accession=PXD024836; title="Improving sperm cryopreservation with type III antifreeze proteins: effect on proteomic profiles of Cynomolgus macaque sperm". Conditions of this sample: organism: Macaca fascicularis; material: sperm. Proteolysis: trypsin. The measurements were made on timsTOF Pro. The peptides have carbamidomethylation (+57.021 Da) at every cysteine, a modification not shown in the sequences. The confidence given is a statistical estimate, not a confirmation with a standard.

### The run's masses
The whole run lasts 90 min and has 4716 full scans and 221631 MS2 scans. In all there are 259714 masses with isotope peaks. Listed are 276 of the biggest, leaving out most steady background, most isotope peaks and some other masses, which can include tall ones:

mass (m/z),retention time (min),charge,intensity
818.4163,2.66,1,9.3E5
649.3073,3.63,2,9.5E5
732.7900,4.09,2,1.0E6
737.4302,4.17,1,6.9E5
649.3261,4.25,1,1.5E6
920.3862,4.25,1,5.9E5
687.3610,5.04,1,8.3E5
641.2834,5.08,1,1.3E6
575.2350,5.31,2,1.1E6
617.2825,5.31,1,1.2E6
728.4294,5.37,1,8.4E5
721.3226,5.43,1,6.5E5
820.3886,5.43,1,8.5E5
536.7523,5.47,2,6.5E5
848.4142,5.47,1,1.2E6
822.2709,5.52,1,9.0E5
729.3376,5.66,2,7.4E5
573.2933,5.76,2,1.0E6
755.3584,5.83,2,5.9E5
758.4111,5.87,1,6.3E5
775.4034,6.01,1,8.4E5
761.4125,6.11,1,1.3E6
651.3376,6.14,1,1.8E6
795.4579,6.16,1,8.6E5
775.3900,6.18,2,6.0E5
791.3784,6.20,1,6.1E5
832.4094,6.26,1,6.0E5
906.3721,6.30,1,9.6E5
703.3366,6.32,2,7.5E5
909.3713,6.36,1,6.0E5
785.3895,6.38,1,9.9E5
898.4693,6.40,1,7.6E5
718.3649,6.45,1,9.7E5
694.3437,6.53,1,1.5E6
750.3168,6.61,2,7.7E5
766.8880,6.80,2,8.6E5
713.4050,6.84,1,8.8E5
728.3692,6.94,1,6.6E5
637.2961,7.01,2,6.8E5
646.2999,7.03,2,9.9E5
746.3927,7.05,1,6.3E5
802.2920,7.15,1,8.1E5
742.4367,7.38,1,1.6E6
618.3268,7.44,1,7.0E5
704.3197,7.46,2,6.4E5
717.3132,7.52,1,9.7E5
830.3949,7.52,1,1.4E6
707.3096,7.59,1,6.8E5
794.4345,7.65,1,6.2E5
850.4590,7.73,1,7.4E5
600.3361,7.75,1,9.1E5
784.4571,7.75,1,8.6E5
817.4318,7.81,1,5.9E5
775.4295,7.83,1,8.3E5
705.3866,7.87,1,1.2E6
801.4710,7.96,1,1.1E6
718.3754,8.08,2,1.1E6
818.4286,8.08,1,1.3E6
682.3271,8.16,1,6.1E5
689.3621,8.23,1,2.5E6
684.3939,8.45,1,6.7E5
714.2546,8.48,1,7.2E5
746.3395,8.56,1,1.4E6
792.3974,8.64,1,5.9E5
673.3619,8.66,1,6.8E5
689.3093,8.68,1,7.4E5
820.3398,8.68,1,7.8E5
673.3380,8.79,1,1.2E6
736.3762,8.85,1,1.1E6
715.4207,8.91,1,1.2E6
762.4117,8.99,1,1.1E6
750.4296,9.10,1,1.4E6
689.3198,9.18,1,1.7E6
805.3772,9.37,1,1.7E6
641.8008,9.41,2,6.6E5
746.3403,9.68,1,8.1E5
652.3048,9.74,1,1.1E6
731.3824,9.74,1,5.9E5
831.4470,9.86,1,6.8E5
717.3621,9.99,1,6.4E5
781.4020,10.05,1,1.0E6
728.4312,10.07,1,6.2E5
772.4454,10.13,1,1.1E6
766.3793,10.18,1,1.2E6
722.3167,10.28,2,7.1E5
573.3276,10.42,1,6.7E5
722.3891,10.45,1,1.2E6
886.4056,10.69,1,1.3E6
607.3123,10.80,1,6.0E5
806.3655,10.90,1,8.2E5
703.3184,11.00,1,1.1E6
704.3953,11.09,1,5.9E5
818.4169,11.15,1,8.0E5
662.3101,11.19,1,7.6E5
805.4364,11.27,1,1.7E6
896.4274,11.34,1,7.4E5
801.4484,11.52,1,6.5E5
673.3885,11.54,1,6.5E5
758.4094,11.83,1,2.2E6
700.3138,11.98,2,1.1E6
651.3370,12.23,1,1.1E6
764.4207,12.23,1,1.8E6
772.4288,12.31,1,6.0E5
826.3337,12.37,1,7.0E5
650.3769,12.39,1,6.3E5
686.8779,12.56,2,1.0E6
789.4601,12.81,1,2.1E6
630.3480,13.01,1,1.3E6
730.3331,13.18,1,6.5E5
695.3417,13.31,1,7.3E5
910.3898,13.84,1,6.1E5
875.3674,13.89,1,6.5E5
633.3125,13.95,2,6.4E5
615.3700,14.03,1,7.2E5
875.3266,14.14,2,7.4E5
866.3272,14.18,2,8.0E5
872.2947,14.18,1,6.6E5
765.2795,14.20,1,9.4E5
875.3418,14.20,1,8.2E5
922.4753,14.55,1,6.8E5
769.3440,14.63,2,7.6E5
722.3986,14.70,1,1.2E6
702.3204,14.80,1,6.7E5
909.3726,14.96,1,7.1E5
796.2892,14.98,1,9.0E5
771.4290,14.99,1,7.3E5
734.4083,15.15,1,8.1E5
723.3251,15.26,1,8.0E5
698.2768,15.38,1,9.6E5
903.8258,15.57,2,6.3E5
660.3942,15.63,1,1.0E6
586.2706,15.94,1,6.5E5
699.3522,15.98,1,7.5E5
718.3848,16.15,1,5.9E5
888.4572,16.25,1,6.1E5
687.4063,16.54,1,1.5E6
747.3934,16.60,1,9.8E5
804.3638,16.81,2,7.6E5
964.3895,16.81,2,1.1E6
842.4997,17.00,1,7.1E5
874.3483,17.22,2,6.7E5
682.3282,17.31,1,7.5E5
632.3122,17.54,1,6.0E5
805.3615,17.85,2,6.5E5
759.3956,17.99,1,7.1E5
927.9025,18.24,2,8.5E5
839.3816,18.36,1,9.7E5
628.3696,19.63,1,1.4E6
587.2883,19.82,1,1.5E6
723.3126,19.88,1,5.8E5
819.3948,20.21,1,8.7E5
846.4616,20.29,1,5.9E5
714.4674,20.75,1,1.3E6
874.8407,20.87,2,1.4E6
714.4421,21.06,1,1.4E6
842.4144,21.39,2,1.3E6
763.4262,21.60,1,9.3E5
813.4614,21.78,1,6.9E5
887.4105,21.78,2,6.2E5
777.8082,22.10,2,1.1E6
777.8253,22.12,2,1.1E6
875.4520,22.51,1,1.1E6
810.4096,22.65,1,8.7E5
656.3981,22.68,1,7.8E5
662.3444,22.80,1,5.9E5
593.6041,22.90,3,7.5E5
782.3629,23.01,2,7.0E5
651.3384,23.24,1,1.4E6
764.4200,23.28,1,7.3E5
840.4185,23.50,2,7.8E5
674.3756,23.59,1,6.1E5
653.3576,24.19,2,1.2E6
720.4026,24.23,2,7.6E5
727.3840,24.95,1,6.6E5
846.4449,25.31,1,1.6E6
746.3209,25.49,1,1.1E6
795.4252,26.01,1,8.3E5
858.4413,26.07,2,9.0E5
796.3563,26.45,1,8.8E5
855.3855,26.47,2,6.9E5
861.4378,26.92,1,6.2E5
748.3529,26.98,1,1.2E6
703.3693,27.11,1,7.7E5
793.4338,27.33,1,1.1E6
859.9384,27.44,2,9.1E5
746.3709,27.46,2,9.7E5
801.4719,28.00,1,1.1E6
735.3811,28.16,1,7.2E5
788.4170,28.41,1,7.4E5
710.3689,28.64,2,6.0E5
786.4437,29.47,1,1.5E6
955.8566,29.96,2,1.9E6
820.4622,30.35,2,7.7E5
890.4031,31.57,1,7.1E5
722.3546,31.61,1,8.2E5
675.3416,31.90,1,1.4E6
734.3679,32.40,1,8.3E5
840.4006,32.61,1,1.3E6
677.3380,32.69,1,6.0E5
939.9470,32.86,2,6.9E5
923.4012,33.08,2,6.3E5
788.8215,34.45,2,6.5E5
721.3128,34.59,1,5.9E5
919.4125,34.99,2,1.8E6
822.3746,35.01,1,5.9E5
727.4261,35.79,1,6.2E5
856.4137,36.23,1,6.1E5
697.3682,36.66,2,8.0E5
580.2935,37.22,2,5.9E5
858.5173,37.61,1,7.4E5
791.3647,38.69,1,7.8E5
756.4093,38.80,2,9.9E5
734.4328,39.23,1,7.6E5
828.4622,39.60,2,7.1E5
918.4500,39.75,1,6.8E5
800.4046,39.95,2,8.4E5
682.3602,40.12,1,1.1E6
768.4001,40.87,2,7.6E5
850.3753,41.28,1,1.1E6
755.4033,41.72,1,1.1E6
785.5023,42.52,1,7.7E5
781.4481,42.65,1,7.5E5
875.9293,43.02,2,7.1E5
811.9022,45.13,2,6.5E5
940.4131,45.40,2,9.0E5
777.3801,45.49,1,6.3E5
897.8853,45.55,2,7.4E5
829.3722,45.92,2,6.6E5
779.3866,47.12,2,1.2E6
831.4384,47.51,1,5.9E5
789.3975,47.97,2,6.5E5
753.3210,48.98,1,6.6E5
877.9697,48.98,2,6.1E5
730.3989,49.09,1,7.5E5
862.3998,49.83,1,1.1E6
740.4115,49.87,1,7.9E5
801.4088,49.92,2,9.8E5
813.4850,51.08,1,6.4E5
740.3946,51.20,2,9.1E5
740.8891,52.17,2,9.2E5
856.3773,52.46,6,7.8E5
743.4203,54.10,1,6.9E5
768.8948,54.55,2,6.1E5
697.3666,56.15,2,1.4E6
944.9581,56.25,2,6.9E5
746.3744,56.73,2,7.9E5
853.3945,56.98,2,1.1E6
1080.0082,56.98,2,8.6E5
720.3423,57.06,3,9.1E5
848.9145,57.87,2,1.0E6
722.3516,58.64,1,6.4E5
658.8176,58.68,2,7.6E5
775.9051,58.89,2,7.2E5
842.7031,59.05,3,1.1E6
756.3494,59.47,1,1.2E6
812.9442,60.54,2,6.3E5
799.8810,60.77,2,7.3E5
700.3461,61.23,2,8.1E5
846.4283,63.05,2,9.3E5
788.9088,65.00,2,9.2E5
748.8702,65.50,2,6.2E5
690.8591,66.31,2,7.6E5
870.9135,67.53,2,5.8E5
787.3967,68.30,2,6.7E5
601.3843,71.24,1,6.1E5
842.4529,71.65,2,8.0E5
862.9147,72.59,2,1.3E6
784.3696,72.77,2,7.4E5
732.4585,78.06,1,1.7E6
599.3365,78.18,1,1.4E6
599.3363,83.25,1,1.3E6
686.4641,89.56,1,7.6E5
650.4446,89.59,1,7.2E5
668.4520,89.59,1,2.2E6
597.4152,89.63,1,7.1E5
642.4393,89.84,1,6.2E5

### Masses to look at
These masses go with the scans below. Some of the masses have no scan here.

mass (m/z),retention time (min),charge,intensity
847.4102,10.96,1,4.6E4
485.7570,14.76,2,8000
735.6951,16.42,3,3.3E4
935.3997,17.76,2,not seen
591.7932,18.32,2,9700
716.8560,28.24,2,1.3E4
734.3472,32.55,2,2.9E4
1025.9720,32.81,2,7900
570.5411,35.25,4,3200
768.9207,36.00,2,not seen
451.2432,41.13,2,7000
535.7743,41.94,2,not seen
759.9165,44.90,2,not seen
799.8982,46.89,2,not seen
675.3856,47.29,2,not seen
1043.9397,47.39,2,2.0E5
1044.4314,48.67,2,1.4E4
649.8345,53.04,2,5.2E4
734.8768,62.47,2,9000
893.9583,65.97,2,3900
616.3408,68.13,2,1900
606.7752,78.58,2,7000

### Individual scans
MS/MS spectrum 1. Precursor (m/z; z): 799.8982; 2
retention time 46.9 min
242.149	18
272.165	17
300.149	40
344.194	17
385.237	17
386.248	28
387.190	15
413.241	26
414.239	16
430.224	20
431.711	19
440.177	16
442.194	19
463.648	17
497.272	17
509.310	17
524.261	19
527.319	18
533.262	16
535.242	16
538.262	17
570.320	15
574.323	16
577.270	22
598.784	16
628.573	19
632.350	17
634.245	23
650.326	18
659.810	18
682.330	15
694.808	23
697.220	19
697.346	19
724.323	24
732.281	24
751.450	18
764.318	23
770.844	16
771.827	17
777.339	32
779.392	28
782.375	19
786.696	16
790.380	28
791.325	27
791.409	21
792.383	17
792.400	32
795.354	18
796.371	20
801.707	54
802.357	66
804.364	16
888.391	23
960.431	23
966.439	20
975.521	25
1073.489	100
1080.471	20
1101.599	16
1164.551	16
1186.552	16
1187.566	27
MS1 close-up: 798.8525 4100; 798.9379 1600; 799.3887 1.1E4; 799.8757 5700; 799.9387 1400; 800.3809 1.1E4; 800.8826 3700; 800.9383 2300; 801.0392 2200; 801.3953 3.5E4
Possible peptides:
  VAELINASYFENTK, low, 60%
  other, low, 40%
What each peak is: 1073.489 -> y9+ | 1186.552 -> y10+ +I | 650.326 -> y11++ +L | 413.241 -> b4+ | 344.194 -> y3-H2O+ | 272.165 -> a3+

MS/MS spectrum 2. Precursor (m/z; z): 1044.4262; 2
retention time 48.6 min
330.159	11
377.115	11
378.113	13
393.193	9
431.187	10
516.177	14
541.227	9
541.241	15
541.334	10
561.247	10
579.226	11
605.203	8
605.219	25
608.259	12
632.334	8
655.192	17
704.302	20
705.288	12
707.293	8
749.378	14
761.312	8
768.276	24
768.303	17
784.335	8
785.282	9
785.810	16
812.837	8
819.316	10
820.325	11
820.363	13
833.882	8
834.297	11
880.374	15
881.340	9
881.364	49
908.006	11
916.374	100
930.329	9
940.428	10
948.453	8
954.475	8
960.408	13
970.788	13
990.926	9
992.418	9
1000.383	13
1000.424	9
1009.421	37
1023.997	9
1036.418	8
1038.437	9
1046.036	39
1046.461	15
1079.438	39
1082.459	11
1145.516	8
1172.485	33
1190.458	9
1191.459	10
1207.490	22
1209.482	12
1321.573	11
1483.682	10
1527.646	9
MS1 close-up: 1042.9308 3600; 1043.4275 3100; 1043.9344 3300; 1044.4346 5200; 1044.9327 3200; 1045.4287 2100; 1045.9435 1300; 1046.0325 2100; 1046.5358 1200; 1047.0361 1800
Possible peptides:
  ICDTDYIQYPN(deam)YCSFK, fairly high, 90%
What each peak is: 541.241 -> y4+ | 704.302 -> y5+ +Y | 819.316 -> y6+ +N(deam) | 916.374 -> y7+ +P | 1079.438 -> y8+ +Y | 1207.490 -> y9+ +Q | 605.219 -> b5+ | 768.276 -> b6+ +Y | 881.364 -> b7+ +I | 1009.421 -> b8+ +Q | 1172.485 -> b9+ +Y | 1190.458 -> y9-NH3+ | 820.325 -> y6+ isotope | 1191.459 -> y9-NH3+ isotope

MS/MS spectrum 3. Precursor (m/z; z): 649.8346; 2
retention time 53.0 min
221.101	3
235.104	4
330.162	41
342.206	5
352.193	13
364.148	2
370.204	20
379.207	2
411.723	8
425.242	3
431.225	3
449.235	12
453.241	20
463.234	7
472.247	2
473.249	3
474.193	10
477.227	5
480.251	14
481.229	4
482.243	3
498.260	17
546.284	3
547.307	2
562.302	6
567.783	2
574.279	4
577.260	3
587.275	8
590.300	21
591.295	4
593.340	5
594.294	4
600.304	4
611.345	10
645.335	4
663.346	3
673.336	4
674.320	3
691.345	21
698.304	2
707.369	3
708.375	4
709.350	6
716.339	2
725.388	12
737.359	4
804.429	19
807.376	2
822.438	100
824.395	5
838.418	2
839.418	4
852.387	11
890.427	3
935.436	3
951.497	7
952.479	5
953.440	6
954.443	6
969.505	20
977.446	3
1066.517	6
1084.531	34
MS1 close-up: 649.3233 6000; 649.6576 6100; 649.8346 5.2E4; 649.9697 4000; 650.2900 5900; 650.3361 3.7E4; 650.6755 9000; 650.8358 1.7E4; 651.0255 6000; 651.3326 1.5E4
Possible peptides:
  TLDFPNIQHTL, high, 99%
What each peak is: 370.204 -> y3+ +HTL | 498.260 -> y4+ +Q | 611.345 -> y5+ +I | 725.388 -> y6+ +N | 822.438 -> y7+ +P | 411.723 -> y7++ | 969.505 -> y8+ +F | 1084.531 -> y9+ +D | 330.162 -> b3+ +TLD | 477.227 -> b4+ +F | 574.279 -> b5+ +P | 1066.517 -> b9+ | 352.193 -> y3-H2O+ | 480.251 -> y4-H2O+ | 481.229 -> y4-NH3+ | 593.340 -> y5-H2O+ | 707.369 -> y6-H2O+ | 804.429 -> y7-H2O+ | 951.497 -> y8-H2O+ | 952.479 -> y8-NH3+ | 590.300 -> y10-H2O++ | 449.235 -> a4+ | 546.284 -> a5+ | 379.207 -> IQH internal | 453.241 -> PNIQ internal | 472.247 -> FPNI internal | 474.193 -> DFPN internal | 691.345 -> PNIQHT internal

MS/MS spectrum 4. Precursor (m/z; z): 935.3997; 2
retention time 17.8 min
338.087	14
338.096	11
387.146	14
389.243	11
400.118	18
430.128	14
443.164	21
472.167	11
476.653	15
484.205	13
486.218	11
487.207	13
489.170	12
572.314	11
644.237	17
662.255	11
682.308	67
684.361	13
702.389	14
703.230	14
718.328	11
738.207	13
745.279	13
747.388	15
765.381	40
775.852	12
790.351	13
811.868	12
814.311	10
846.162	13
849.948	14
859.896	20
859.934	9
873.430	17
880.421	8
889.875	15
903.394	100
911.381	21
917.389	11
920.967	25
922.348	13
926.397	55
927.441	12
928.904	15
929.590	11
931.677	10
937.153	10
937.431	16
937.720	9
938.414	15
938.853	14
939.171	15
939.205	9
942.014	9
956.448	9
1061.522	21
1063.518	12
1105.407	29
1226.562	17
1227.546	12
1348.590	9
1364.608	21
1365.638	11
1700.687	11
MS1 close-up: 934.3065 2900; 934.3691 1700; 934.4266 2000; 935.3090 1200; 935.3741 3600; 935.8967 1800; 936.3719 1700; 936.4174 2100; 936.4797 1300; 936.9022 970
Possible peptides:
  SCTSAHTSTGDGTAM(ox)ITR, fairly high, 90%
What each peak is: 389.243 -> y3+ +ITR | 765.381 -> y7+ | 880.421 -> y8+ +D | 937.431 -> y9+ +G | 1226.562 -> y12+ +TST | 682.308 -> y13++ +H | 811.868 -> y16++ +TSA | 644.237 -> b6+ | 745.279 -> b7+ +T | 1105.407 -> b11+ | 873.430 -> y9-CH4SO+ | 489.170 -> b5-H2O+ | 814.311 -> b8-H2O+ | 903.394 -> p-CH4SO++ | 926.397 -> p-H2O++

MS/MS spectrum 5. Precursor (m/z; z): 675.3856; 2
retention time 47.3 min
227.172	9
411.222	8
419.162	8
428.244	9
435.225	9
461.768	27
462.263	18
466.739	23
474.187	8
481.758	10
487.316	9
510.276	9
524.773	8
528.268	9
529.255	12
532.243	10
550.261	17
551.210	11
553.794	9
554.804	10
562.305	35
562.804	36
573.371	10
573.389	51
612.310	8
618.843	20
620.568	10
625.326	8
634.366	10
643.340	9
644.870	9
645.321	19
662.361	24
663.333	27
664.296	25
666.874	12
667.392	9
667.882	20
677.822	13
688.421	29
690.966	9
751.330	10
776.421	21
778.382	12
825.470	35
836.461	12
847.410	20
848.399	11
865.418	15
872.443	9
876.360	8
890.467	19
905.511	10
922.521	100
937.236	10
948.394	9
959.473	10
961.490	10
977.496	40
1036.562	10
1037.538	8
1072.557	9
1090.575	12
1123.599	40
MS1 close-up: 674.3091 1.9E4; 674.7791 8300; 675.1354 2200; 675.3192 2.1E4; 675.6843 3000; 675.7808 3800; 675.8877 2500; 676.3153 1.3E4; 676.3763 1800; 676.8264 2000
Possible peptides:
  LLSNPHDLSLLK, high, 99%
What each peak is: 573.389 -> y5+ | 688.421 -> y6+ +D | 825.470 -> y7+ +H | 922.521 -> y8+ +P | 461.768 -> y8++ | 1036.562 -> y9+ +N | 1123.599 -> y10+ +S | 562.305 -> y10++ | 618.843 -> y11++ +L | 227.172 -> b2+ +LL | 428.244 -> b4+ +SN | 662.361 -> b6+ +PH | 890.467 -> b8+ +DL | 977.496 -> b9+ +S | 1090.575 -> b10+ +L | 905.511 -> y8-NH3+ | 510.276 -> y9-NH3++ | 553.794 -> y10-NH3++ | 411.222 -> b4-NH3+ | 645.321 -> b6-NH3+ | 872.443 -> b8-H2O+ | 959.473 -> b9-H2O+ | 1072.557 -> b10-H2O+ | 666.874 -> p-NH3++ | 663.333 -> PHDLSL internal | 562.804 -> y10++ isotope

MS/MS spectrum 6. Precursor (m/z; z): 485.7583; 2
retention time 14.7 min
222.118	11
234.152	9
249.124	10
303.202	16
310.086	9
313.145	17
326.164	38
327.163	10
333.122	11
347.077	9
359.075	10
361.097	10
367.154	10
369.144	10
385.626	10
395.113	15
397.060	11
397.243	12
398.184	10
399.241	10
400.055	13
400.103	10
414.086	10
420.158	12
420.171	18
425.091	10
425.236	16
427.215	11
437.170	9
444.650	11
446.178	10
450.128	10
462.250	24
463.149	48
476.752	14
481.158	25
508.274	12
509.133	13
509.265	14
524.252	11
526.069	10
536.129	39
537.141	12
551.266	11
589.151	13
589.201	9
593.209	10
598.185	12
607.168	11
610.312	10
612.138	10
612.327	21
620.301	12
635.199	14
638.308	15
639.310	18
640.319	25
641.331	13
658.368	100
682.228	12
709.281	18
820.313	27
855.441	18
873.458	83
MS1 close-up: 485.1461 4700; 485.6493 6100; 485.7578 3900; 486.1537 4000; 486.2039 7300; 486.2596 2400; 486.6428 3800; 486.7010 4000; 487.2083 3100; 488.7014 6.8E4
Possible peptides:
  PGGTPVEVSK, low, 50%
  other, low, 50%
What each peak is: 462.250 -> y4+ | 658.368 -> y6+ +PV | 873.458 -> y9+ +GGT | 313.145 -> b4+ | 509.265 -> b6+ +PV | 638.308 -> b7+ +E | 855.441 -> y9-H2O+ | 620.301 -> b7-H2O+ | 610.312 -> a7+ | 476.752 -> p-H2O++ | 425.236 -> PVEV internal | 427.215 -> TPVE internal

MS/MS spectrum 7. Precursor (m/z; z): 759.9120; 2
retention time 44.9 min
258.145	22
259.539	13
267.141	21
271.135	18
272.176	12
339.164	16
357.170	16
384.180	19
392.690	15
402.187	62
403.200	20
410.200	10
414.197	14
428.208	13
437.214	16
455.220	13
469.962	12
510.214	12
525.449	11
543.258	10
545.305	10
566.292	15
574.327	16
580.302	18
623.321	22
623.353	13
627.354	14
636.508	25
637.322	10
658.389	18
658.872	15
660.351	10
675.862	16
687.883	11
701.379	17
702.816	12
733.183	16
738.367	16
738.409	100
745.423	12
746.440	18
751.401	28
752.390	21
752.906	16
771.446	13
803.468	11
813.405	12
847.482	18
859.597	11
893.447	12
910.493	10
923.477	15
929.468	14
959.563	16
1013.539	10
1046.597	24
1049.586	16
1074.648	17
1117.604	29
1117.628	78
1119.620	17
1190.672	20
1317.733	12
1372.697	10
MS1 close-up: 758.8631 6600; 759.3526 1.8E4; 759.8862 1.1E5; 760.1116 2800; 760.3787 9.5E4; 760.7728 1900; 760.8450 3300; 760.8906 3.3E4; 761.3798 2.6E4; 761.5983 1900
Possible peptides:
  TTAGAASLTK(carb)WIQK, medium, 65%
  other, very low, 35%
What each peak is: 574.327 -> y4+ | 745.423 -> y5+ +K(carb) | 959.563 -> y7+ +LT | 1046.597 -> y8+ +S | 1117.628 -> y9+ +A | 623.353 -> y11++ +GA | 658.872 -> y12++ +A | 566.292 -> b11++ | 1372.697 -> b13+ +IQ | 258.145 -> y2-NH3+ | 455.220 -> b6-H2O+ | 751.401 -> p-NH3++

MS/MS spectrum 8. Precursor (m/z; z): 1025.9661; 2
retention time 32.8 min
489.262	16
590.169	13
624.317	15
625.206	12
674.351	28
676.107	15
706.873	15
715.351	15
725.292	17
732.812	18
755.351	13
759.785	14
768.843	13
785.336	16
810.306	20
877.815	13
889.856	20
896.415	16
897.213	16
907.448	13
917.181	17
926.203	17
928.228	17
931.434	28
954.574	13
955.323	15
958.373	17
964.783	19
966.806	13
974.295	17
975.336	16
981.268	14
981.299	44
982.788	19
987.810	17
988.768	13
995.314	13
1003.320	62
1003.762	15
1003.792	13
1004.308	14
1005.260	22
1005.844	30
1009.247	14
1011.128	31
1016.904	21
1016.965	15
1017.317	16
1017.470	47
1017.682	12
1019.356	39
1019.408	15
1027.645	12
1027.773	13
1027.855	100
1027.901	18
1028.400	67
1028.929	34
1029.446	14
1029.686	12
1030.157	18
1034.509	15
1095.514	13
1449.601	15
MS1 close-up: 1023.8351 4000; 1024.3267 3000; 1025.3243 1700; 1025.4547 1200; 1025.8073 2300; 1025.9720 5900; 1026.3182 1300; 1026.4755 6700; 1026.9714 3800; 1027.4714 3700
Possible peptides:
  EVDERPTEQYSDIGGLDK, low, 50%
  other, low, 50%
What each peak is: 489.262 -> y5+ | 1095.514 -> y10+ | 1449.601 -> b12+ | 1016.965 -> p-H2O++ | 1017.470 -> p-NH3++

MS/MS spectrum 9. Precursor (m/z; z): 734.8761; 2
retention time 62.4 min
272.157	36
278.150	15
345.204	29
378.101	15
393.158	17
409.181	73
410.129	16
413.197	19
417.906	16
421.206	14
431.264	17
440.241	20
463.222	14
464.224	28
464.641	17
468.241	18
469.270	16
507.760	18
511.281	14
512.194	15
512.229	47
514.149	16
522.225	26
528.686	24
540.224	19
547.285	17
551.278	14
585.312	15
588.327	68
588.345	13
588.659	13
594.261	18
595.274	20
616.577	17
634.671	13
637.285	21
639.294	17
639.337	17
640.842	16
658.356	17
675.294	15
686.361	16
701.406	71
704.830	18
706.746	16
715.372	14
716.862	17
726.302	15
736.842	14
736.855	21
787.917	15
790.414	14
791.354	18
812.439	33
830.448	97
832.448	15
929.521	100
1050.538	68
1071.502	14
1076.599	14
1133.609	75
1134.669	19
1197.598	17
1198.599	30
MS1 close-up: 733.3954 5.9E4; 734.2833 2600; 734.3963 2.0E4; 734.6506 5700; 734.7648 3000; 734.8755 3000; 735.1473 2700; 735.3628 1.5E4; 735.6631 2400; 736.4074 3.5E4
Possible peptides:
  MGFGFVEIGSVTPK, high, 99%
What each peak is: 345.204 -> y3+ +TPK | 588.327 -> y6+ +GSV | 701.406 -> y7+ +I | 830.448 -> y8+ +E | 929.521 -> y9+ +V | 1076.599 -> y10+ +F | 1133.609 -> y11+ +G | 640.842 -> y12++ +F | 393.158 -> b4+ | 540.224 -> b5+ +F | 639.294 -> b6+ +V | 812.439 -> y8-H2O+ | 522.225 -> b5-H2O+ | 512.229 -> a5+ | 409.181 -> GFGF internal

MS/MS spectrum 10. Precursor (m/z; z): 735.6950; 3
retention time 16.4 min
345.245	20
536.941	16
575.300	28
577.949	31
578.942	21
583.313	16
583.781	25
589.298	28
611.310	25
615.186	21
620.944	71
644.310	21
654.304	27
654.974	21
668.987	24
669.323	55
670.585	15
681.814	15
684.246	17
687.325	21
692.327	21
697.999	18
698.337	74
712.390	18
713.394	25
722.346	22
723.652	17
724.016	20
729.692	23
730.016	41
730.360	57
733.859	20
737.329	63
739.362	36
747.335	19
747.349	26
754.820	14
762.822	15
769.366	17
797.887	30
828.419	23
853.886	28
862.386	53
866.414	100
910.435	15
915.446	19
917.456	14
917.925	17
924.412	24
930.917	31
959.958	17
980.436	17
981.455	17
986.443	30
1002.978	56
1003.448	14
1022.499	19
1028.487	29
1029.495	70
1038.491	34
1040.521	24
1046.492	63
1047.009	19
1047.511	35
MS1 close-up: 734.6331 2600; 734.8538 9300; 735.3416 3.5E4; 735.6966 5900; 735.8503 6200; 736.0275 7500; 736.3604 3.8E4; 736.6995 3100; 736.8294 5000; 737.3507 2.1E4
Possible peptides:
  ISSSVHQTSLHNSDTEHVVK, high, 99%
What each peak is: 345.245 -> y3+ +VVK | 712.390 -> y6+ +TEH | 1028.487 -> y9+ +NSD | 733.859 -> y13++ | 797.887 -> y14++ +Q | 866.414 -> y15++ +H | 1002.978 -> y18++ +SSV | 668.987 -> y18+++ | 1046.492 -> y19++ +S | 697.999 -> y19+++ | 611.310 -> b6+ | 739.362 -> b7+ +Q | 1040.521 -> b10+ +TSL | 589.298 -> b11++ +H | 747.349 -> b14++ +NSD | 862.386 -> b16++ +TE | 930.917 -> b17++ +H | 980.436 -> b18++ +V | 722.346 -> b7-NH3+ | 583.313 -> a6+ | 729.692 -> p-H2O+++ | 730.016 -> p-NH3+++ | 669.323 -> y18+++ isotope

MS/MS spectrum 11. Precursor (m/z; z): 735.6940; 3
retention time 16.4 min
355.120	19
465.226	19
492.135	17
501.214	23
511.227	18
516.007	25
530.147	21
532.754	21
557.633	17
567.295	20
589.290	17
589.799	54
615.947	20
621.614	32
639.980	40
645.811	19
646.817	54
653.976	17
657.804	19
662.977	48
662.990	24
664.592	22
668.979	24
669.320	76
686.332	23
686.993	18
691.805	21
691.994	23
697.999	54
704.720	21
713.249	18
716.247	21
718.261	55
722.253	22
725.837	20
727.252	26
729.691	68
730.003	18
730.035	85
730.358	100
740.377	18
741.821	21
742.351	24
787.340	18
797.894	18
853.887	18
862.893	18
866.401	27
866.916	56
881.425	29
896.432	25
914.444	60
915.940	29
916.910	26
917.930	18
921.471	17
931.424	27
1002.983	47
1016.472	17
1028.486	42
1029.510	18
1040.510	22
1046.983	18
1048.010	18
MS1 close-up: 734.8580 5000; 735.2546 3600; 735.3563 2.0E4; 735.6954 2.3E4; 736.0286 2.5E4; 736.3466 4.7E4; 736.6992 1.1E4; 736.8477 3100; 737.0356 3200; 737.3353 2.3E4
Same precursor as scan 10 and at about the same time. The peaks in common include that scan's y9+, y14++ and y18++.
Possible peptides:
  ISSSVHQTSLHNSDTEHVVK, low, 55%
  other, low, 45%
What each peak is: 914.444 -> y8+ | 1028.486 -> y9+ +N | 797.894 -> y14++ | 1002.983 -> y18++ | 896.432 -> y8-H2O+ | 853.887 -> b16-NH3++ | 729.691 -> p-H2O+++ | 730.035 -> p-NH3+++

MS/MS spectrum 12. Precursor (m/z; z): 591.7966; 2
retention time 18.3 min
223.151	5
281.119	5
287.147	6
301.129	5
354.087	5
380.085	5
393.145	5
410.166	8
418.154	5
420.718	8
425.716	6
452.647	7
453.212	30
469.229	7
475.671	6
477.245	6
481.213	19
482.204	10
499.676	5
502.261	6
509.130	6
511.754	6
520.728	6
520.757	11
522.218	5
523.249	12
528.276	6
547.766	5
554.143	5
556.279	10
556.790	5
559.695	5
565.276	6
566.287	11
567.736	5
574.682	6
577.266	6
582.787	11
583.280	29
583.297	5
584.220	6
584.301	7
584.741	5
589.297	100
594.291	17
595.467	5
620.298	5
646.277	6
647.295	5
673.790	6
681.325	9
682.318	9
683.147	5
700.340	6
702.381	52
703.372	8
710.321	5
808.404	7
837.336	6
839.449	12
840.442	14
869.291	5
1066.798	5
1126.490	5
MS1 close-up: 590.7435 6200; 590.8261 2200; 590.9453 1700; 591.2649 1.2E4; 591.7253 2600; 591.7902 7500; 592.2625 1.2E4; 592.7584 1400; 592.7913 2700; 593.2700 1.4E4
Possible peptides:
  AASNHISAGAQR, high, 99%
What each peak is: 502.261 -> y5+ | 589.297 -> y6+ +S | 702.381 -> y7+ +I | 839.449 -> y8+ +H | 477.245 -> y9++ +N | 520.757 -> y10++ +S | 556.279 -> y11++ +A | 481.213 -> b5+ | 594.291 -> b6+ +I | 681.325 -> b7+ +S | 511.754 -> y10-H2O++ | 547.766 -> y11-NH3++ | 577.266 -> b6-NH3+ | 582.787 -> p-H2O++ | 583.297 -> p-NH3++

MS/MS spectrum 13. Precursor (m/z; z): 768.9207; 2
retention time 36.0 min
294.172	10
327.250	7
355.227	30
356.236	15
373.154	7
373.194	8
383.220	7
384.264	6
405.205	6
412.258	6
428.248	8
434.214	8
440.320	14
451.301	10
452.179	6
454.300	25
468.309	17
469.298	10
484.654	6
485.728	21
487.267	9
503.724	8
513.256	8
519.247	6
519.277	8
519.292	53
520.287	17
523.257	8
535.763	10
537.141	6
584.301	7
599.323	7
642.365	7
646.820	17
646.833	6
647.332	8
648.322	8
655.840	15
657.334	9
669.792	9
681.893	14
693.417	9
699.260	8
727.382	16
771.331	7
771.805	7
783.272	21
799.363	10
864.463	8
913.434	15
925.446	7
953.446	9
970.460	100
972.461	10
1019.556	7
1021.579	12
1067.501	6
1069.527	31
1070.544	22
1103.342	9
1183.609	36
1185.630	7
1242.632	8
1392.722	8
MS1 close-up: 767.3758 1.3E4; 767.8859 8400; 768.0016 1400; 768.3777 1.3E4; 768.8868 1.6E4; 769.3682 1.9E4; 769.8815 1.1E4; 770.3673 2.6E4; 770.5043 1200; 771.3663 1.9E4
Possible peptides:
  ILQLVGDAAHPQFK, fairly high, 90%
What each peak is: 294.172 -> y2+ +FK | 519.292 -> y4+ +PQ | 727.382 -> y6+ +AH | 913.434 -> y8+ +DA | 970.460 -> y9+ +G | 485.728 -> y9++ | 1069.527 -> y10+ +V | 655.840 -> y12++ +QL | 355.227 -> b3+ +ILQ | 468.309 -> b4+ +L | 405.205 -> y3-NH3+ | 953.446 -> y9-NH3+ | 646.833 -> y12-H2O++ | 647.332 -> y12-NH3++ | 864.463 -> b9-NH3+ | 440.320 -> a4+

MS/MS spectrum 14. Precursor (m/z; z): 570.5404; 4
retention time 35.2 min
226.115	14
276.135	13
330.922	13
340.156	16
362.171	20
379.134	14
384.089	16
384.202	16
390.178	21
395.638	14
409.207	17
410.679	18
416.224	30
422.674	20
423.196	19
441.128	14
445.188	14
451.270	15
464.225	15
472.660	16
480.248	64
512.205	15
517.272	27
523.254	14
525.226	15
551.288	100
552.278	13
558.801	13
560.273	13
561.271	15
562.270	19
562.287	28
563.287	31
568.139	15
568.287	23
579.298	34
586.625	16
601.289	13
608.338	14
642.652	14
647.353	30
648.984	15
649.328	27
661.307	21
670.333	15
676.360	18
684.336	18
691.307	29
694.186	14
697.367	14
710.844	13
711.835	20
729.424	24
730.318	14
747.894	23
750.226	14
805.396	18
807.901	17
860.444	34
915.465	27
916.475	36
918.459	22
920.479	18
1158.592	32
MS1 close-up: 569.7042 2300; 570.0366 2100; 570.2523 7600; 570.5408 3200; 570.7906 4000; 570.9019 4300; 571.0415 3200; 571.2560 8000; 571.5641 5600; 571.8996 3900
Possible peptides:
  VAFQNPQTHVIENLHAAAYR, fairly high, 90%
What each peak is: 409.207 -> y3+ +AYR | 480.248 -> y4+ +A | 551.288 -> y5+ +A | 915.465 -> y8+ +NLH | 579.298 -> y10++ +IE | 697.367 -> y12++ +HV | 747.894 -> y13++ +T | 860.444 -> y15++ +PQ | 560.273 -> b5+ | 340.156 -> QNP internal | 563.287 -> PQTHV internal

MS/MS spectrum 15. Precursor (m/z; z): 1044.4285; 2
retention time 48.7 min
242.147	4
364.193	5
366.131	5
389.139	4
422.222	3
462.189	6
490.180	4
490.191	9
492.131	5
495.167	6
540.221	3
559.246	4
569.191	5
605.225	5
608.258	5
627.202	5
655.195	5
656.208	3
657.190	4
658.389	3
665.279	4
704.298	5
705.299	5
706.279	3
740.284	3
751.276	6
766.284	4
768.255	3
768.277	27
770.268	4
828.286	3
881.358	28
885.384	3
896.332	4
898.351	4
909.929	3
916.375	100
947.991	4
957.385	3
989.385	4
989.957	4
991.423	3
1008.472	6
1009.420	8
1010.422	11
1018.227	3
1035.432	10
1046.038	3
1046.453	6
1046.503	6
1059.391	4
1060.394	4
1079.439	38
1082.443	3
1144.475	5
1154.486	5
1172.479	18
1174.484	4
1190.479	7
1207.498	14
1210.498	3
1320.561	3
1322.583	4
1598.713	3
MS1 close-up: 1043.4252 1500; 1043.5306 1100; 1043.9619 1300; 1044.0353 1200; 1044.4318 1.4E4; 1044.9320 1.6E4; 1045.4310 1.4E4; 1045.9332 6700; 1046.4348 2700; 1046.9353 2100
The same precursor as scan 2 and at about the same time. Shared peaks include that scan's b6+, b7+, b8+, b9+, y5+, y7+, y8+ and y9+.
Possible peptides:
  ICDTDYIQYPN(deam)YCSFK, medium, 70%
  other, very low, 30%
What each peak is: 704.298 -> y5+ | 916.375 -> y7+ +PN(deam) | 1079.439 -> y8+ +Y | 540.221 -> y8++ | 1207.498 -> y9+ +Q | 490.191 -> b4+ | 768.277 -> b6+ +DY | 881.358 -> b7+ +I | 1009.420 -> b8+ +Q | 1172.479 -> b9+ +Y | 1190.479 -> y9-NH3+ | 740.284 -> a6+ | 1035.432 -> p-H2O++ | 242.147 -> IQ internal | 492.131 -> CDTD internal | 495.167 -> DTDY internal | 770.268 -> PN(deam)YCSF internal

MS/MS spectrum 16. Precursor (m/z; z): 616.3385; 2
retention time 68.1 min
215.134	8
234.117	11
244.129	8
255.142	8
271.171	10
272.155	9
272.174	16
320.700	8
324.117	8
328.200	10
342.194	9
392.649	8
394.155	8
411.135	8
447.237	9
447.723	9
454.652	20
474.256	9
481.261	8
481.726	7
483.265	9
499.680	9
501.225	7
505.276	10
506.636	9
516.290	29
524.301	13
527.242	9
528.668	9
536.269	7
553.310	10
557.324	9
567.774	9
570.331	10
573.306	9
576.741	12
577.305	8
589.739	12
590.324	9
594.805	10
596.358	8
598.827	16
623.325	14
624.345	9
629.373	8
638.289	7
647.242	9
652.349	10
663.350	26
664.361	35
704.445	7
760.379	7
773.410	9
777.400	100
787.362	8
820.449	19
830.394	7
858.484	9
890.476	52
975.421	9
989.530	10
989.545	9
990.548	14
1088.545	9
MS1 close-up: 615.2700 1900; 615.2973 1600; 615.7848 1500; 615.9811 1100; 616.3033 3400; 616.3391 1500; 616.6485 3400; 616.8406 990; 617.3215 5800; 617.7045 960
Possible peptides:
  LEVLNFMLPR, high, 99%
What each peak is: 272.174 -> y2+ +PR | 516.290 -> y4+ +ML | 663.350 -> y5+ +F | 777.400 -> y6+ +N | 890.476 -> y7+ +L | 989.545 -> y8+ +V | 342.194 -> b3+ +LEV | 255.142 -> y2-NH3+ | 760.379 -> y6-NH3+ | 830.394 -> b7-NH3+ | 215.134 -> a2+

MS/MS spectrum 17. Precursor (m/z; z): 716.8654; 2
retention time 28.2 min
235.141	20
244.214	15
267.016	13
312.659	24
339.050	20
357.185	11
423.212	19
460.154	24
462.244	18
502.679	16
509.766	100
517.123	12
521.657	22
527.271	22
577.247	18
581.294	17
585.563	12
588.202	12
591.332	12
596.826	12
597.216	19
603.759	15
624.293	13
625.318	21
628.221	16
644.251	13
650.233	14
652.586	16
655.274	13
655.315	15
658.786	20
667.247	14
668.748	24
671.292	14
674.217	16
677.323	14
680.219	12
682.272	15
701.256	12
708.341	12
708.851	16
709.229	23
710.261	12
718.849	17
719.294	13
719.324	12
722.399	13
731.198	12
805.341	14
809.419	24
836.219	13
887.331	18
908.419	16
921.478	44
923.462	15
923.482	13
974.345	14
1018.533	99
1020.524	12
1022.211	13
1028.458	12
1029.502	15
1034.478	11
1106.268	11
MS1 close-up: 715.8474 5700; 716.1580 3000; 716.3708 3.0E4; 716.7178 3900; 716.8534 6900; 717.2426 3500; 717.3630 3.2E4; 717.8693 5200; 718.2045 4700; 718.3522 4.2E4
Possible peptides:
  LVSDPPLSPHTNR, very low, 35%
  other, medium, 65%
What each peak is: 527.271 -> y4+ | 921.478 -> y8+ | 1018.533 -> y9+ +P | 509.766 -> y9++ | 722.399 -> b7+ | 809.419 -> b8+ +S

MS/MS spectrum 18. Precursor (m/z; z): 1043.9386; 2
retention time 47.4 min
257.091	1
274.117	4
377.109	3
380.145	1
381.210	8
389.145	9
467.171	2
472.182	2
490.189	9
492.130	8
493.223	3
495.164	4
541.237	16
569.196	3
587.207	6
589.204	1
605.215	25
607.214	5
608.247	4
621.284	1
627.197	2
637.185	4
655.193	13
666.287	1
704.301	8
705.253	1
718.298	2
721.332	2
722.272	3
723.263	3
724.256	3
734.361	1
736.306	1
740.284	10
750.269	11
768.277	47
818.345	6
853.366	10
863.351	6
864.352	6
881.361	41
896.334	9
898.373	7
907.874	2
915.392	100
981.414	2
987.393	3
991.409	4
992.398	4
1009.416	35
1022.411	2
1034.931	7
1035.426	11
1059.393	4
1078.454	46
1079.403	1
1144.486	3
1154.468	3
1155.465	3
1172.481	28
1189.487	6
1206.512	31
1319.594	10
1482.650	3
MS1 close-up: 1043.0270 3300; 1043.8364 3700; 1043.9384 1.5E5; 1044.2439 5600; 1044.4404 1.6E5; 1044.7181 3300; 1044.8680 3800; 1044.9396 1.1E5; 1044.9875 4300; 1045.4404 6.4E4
Against scan 2, the neutral mass is about 0.98 Da lighter. The peaks in common include scan 2's b5+, b6+, b7+, b8+, b9+, y4+ and y5+. Moved by the same mass: scan 2's y6+ to 818.345, y7+ to 915.392, y8+ to 1078.454, y9+ to 1206.512.
Possible peptides:
  ICDTDYIQYPNYCSFK, high, 99%
What each peak is: 381.210 -> y3+ +SFK | 541.237 -> y4+ +C | 704.301 -> y5+ +Y | 818.345 -> y6+ +N | 915.392 -> y7+ +P | 1078.454 -> y8+ +Y | 1206.512 -> y9+ +Q | 1319.594 -> y10+ +I | 1482.650 -> y11+ +Y | 987.393 -> y15++ | 274.117 -> b2+ +IC | 389.145 -> b3+ +D | 490.189 -> b4+ +T | 605.215 -> b5+ +D | 768.277 -> b6+ +Y | 881.361 -> b7+ +I | 1009.416 -> b8+ +Q | 1172.481 -> b9+ +Y | 898.373 -> y7-NH3+ | 1189.487 -> y9-NH3+ | 472.182 -> b4-H2O+ | 587.207 -> b5-H2O+ | 750.269 -> b6-H2O+ | 863.351 -> b7-H2O+ | 991.409 -> b8-H2O+ | 992.398 -> b8-NH3+ | 1154.468 -> b9-H2O+ | 740.284 -> a6+ | 853.366 -> a7+ | 1144.486 -> a9+ | 1034.931 -> p-H2O++ | 1035.426 -> p-NH3++ | 377.109 -> CDT internal | 492.130 -> CDTD internal | 493.223 -> TDYI internal | 495.164 -> DTDY internal | 864.352 -> b7-H2O+ isotope | 1155.465 -> b9-H2O+ isotope

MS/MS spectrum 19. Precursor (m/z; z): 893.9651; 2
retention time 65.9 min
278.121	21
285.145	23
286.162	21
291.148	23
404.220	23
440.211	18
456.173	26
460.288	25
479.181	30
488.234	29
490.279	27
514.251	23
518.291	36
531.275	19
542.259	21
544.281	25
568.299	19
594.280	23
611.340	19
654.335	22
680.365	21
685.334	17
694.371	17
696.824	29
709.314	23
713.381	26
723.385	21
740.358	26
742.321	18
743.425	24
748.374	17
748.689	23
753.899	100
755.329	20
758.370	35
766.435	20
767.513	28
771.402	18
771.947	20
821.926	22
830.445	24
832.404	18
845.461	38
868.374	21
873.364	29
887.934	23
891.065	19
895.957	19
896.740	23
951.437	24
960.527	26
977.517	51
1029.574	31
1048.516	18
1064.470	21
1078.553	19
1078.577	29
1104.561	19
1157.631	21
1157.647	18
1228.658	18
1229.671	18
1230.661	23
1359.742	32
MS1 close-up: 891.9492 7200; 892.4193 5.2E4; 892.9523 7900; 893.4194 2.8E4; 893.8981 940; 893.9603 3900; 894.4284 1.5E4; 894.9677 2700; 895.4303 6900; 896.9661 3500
Possible peptides:
  TGSLEAAQALQNLALMR, medium, 70%
  other, very low, 30%
What each peak is: 490.279 -> y4+ | 845.461 -> y7+ +QNL | 1029.574 -> y9+ +AL | 1157.647 -> y10+ +Q | 488.234 -> b5+ | 758.370 -> b8+ +AAQ | 740.358 -> b8-H2O+

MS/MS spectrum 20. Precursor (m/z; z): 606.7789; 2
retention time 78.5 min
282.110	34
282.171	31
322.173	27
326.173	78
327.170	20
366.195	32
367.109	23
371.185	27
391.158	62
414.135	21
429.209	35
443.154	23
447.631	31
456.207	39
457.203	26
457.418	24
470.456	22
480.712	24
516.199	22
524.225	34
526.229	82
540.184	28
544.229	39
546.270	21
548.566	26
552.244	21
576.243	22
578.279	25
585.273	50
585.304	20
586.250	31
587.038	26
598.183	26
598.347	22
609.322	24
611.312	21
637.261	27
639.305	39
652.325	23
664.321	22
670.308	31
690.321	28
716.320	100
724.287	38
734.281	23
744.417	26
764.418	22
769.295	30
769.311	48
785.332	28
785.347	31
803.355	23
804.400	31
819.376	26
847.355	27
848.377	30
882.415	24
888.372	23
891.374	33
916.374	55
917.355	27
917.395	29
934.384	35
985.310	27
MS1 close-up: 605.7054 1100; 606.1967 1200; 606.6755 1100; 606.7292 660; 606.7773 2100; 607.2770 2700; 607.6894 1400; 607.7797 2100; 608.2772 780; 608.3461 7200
Possible peptides:
  FNEPLDMSLF, low, 55%
  other, low, 45%
What each peak is: 366.195 -> y3+ +SLF | 391.158 -> b3+ +FNE | 716.320 -> b6+ +PLD | 847.355 -> b7+ +M | 934.384 -> b8+ +S | 804.400 -> y7-H2O+ | 916.374 -> b8-H2O+ | 917.355 -> b8-NH3+

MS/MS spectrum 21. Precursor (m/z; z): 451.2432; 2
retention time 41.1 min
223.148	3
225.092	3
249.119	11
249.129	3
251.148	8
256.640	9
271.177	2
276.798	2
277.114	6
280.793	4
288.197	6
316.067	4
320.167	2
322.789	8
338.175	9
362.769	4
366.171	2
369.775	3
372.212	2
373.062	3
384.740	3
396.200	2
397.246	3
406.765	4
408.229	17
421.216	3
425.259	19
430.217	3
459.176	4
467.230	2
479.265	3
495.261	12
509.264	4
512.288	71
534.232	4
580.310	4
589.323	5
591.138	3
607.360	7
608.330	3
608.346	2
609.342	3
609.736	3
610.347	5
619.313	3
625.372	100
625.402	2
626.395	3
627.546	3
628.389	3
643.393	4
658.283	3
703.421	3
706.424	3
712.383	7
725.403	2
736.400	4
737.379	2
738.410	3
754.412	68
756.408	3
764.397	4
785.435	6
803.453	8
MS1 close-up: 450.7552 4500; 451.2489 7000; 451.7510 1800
Possible peptides:
  FEISHLR, high, 99%
What each peak is: 288.197 -> y2+ +LR | 425.259 -> y3+ +H | 512.288 -> y4+ +S | 625.372 -> y5+ +I | 754.412 -> y6+ +E | 277.114 -> b2+ +FE | 271.177 -> y2-NH3+ | 408.229 -> y3-NH3+ | 495.261 -> y4-NH3+ | 607.360 -> y5-H2O+ | 608.346 -> y5-NH3+ | 736.400 -> y6-H2O+ | 737.379 -> y6-NH3+ | 249.119 -> a2+ | 251.148 -> HL internal

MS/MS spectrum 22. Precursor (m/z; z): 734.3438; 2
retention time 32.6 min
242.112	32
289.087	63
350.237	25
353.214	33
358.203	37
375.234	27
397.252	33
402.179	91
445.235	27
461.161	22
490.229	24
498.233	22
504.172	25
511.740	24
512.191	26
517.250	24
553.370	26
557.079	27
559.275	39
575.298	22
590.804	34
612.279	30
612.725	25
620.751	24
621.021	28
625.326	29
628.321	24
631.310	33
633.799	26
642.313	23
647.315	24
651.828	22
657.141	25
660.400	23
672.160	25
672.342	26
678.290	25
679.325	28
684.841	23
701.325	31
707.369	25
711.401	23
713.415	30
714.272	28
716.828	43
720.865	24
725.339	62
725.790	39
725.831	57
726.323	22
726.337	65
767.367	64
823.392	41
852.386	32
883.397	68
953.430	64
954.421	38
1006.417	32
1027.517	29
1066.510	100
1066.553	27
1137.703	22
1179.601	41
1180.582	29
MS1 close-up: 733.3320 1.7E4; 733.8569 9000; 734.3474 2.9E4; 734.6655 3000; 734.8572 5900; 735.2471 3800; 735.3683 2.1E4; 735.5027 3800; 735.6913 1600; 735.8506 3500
Possible peptides:
  CQLLADHANSPNK, high, 99%
What each peak is: 358.203 -> y3+ +PNK | 445.235 -> y4+ +S | 559.275 -> y5+ +N | 767.367 -> y7+ +HA | 953.430 -> y9+ +AD | 1066.510 -> y10+ +L | 1179.601 -> y11+ +L | 402.179 -> b3+ +CQL | 701.325 -> b6+ +LAD | 498.233 -> b4-NH3+ | 1006.417 -> b9-NH3+ | 725.339 -> p-H2O++ | 725.831 -> p-NH3++ | 726.337 -> p-NH3++ isotope

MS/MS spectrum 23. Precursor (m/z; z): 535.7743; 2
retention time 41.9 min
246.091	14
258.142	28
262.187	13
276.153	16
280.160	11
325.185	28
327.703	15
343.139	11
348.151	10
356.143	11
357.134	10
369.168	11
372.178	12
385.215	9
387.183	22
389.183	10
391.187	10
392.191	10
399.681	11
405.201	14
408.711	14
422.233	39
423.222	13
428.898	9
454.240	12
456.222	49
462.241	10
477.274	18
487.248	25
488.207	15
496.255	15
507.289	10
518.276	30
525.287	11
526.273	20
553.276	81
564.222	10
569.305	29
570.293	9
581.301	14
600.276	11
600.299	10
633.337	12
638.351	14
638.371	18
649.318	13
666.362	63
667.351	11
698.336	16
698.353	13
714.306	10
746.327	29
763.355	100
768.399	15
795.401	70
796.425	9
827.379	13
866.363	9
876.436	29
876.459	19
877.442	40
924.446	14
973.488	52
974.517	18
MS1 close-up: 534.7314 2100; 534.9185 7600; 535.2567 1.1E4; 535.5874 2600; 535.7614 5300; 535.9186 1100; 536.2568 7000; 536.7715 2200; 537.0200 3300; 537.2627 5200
Possible peptides:
  PPINMIEEK, high, 99%
What each peak is: 276.153 -> y2+ +EK | 405.201 -> y3+ +E | 518.276 -> y4+ +I | 649.318 -> y5+ +M | 763.355 -> y6+ +N | 876.459 -> y7+ +I | 973.488 -> y8+ +P | 487.248 -> y8++ | 422.233 -> b4+ | 553.276 -> b5+ +M | 666.362 -> b6+ +I | 795.401 -> b7+ +E | 924.446 -> b8+ +E | 258.142 -> y2-H2O+ | 387.183 -> y3-H2O+ | 746.327 -> y6-NH3+ | 246.091 -> NM internal | 325.185 -> PIN internal | 456.222 -> PINM internal | 569.305 -> PINMI internal | 698.353 -> PINMIE internal

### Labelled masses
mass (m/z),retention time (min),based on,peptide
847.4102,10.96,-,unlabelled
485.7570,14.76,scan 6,PGGTPVEVSK (uncertain)
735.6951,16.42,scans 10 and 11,ISSSVHQTSLHNSDTEHVVK
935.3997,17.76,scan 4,SCTSAHTSTGDGTAM(ox)ITR
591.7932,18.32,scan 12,AASNHISAGAQR
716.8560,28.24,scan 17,LVSDPPLSPHTNR (only a guess)
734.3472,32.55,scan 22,CQLLADHANSPNK
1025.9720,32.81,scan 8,EVDERPTEQYSDIGGLDK (only a guess)
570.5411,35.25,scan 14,VAFQNPQTHVIENLHAAAYR
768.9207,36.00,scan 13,ILQLVGDAAHPQFK
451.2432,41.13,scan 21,FEISHLR
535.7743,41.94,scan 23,PPINMIEEK
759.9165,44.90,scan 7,TTAGAASLTK(carb)WIQK (uncertain)
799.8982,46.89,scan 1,VAELINASYFENTK (uncertain)
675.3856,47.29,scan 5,LLSNPHDLSLLK
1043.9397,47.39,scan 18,ICDTDYIQYPNYCSFK
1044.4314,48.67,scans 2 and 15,ICDTDYIQYPN(deam)YCSFK
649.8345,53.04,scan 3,TLDFPNIQHTL
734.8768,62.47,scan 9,MGFGFVEIGSVTPK
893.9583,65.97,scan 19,TGSLEAAQALQNLALMR (uncertain)
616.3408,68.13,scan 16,LEVLNFMLPR
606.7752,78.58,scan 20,FNEPLDMSLF (uncertain)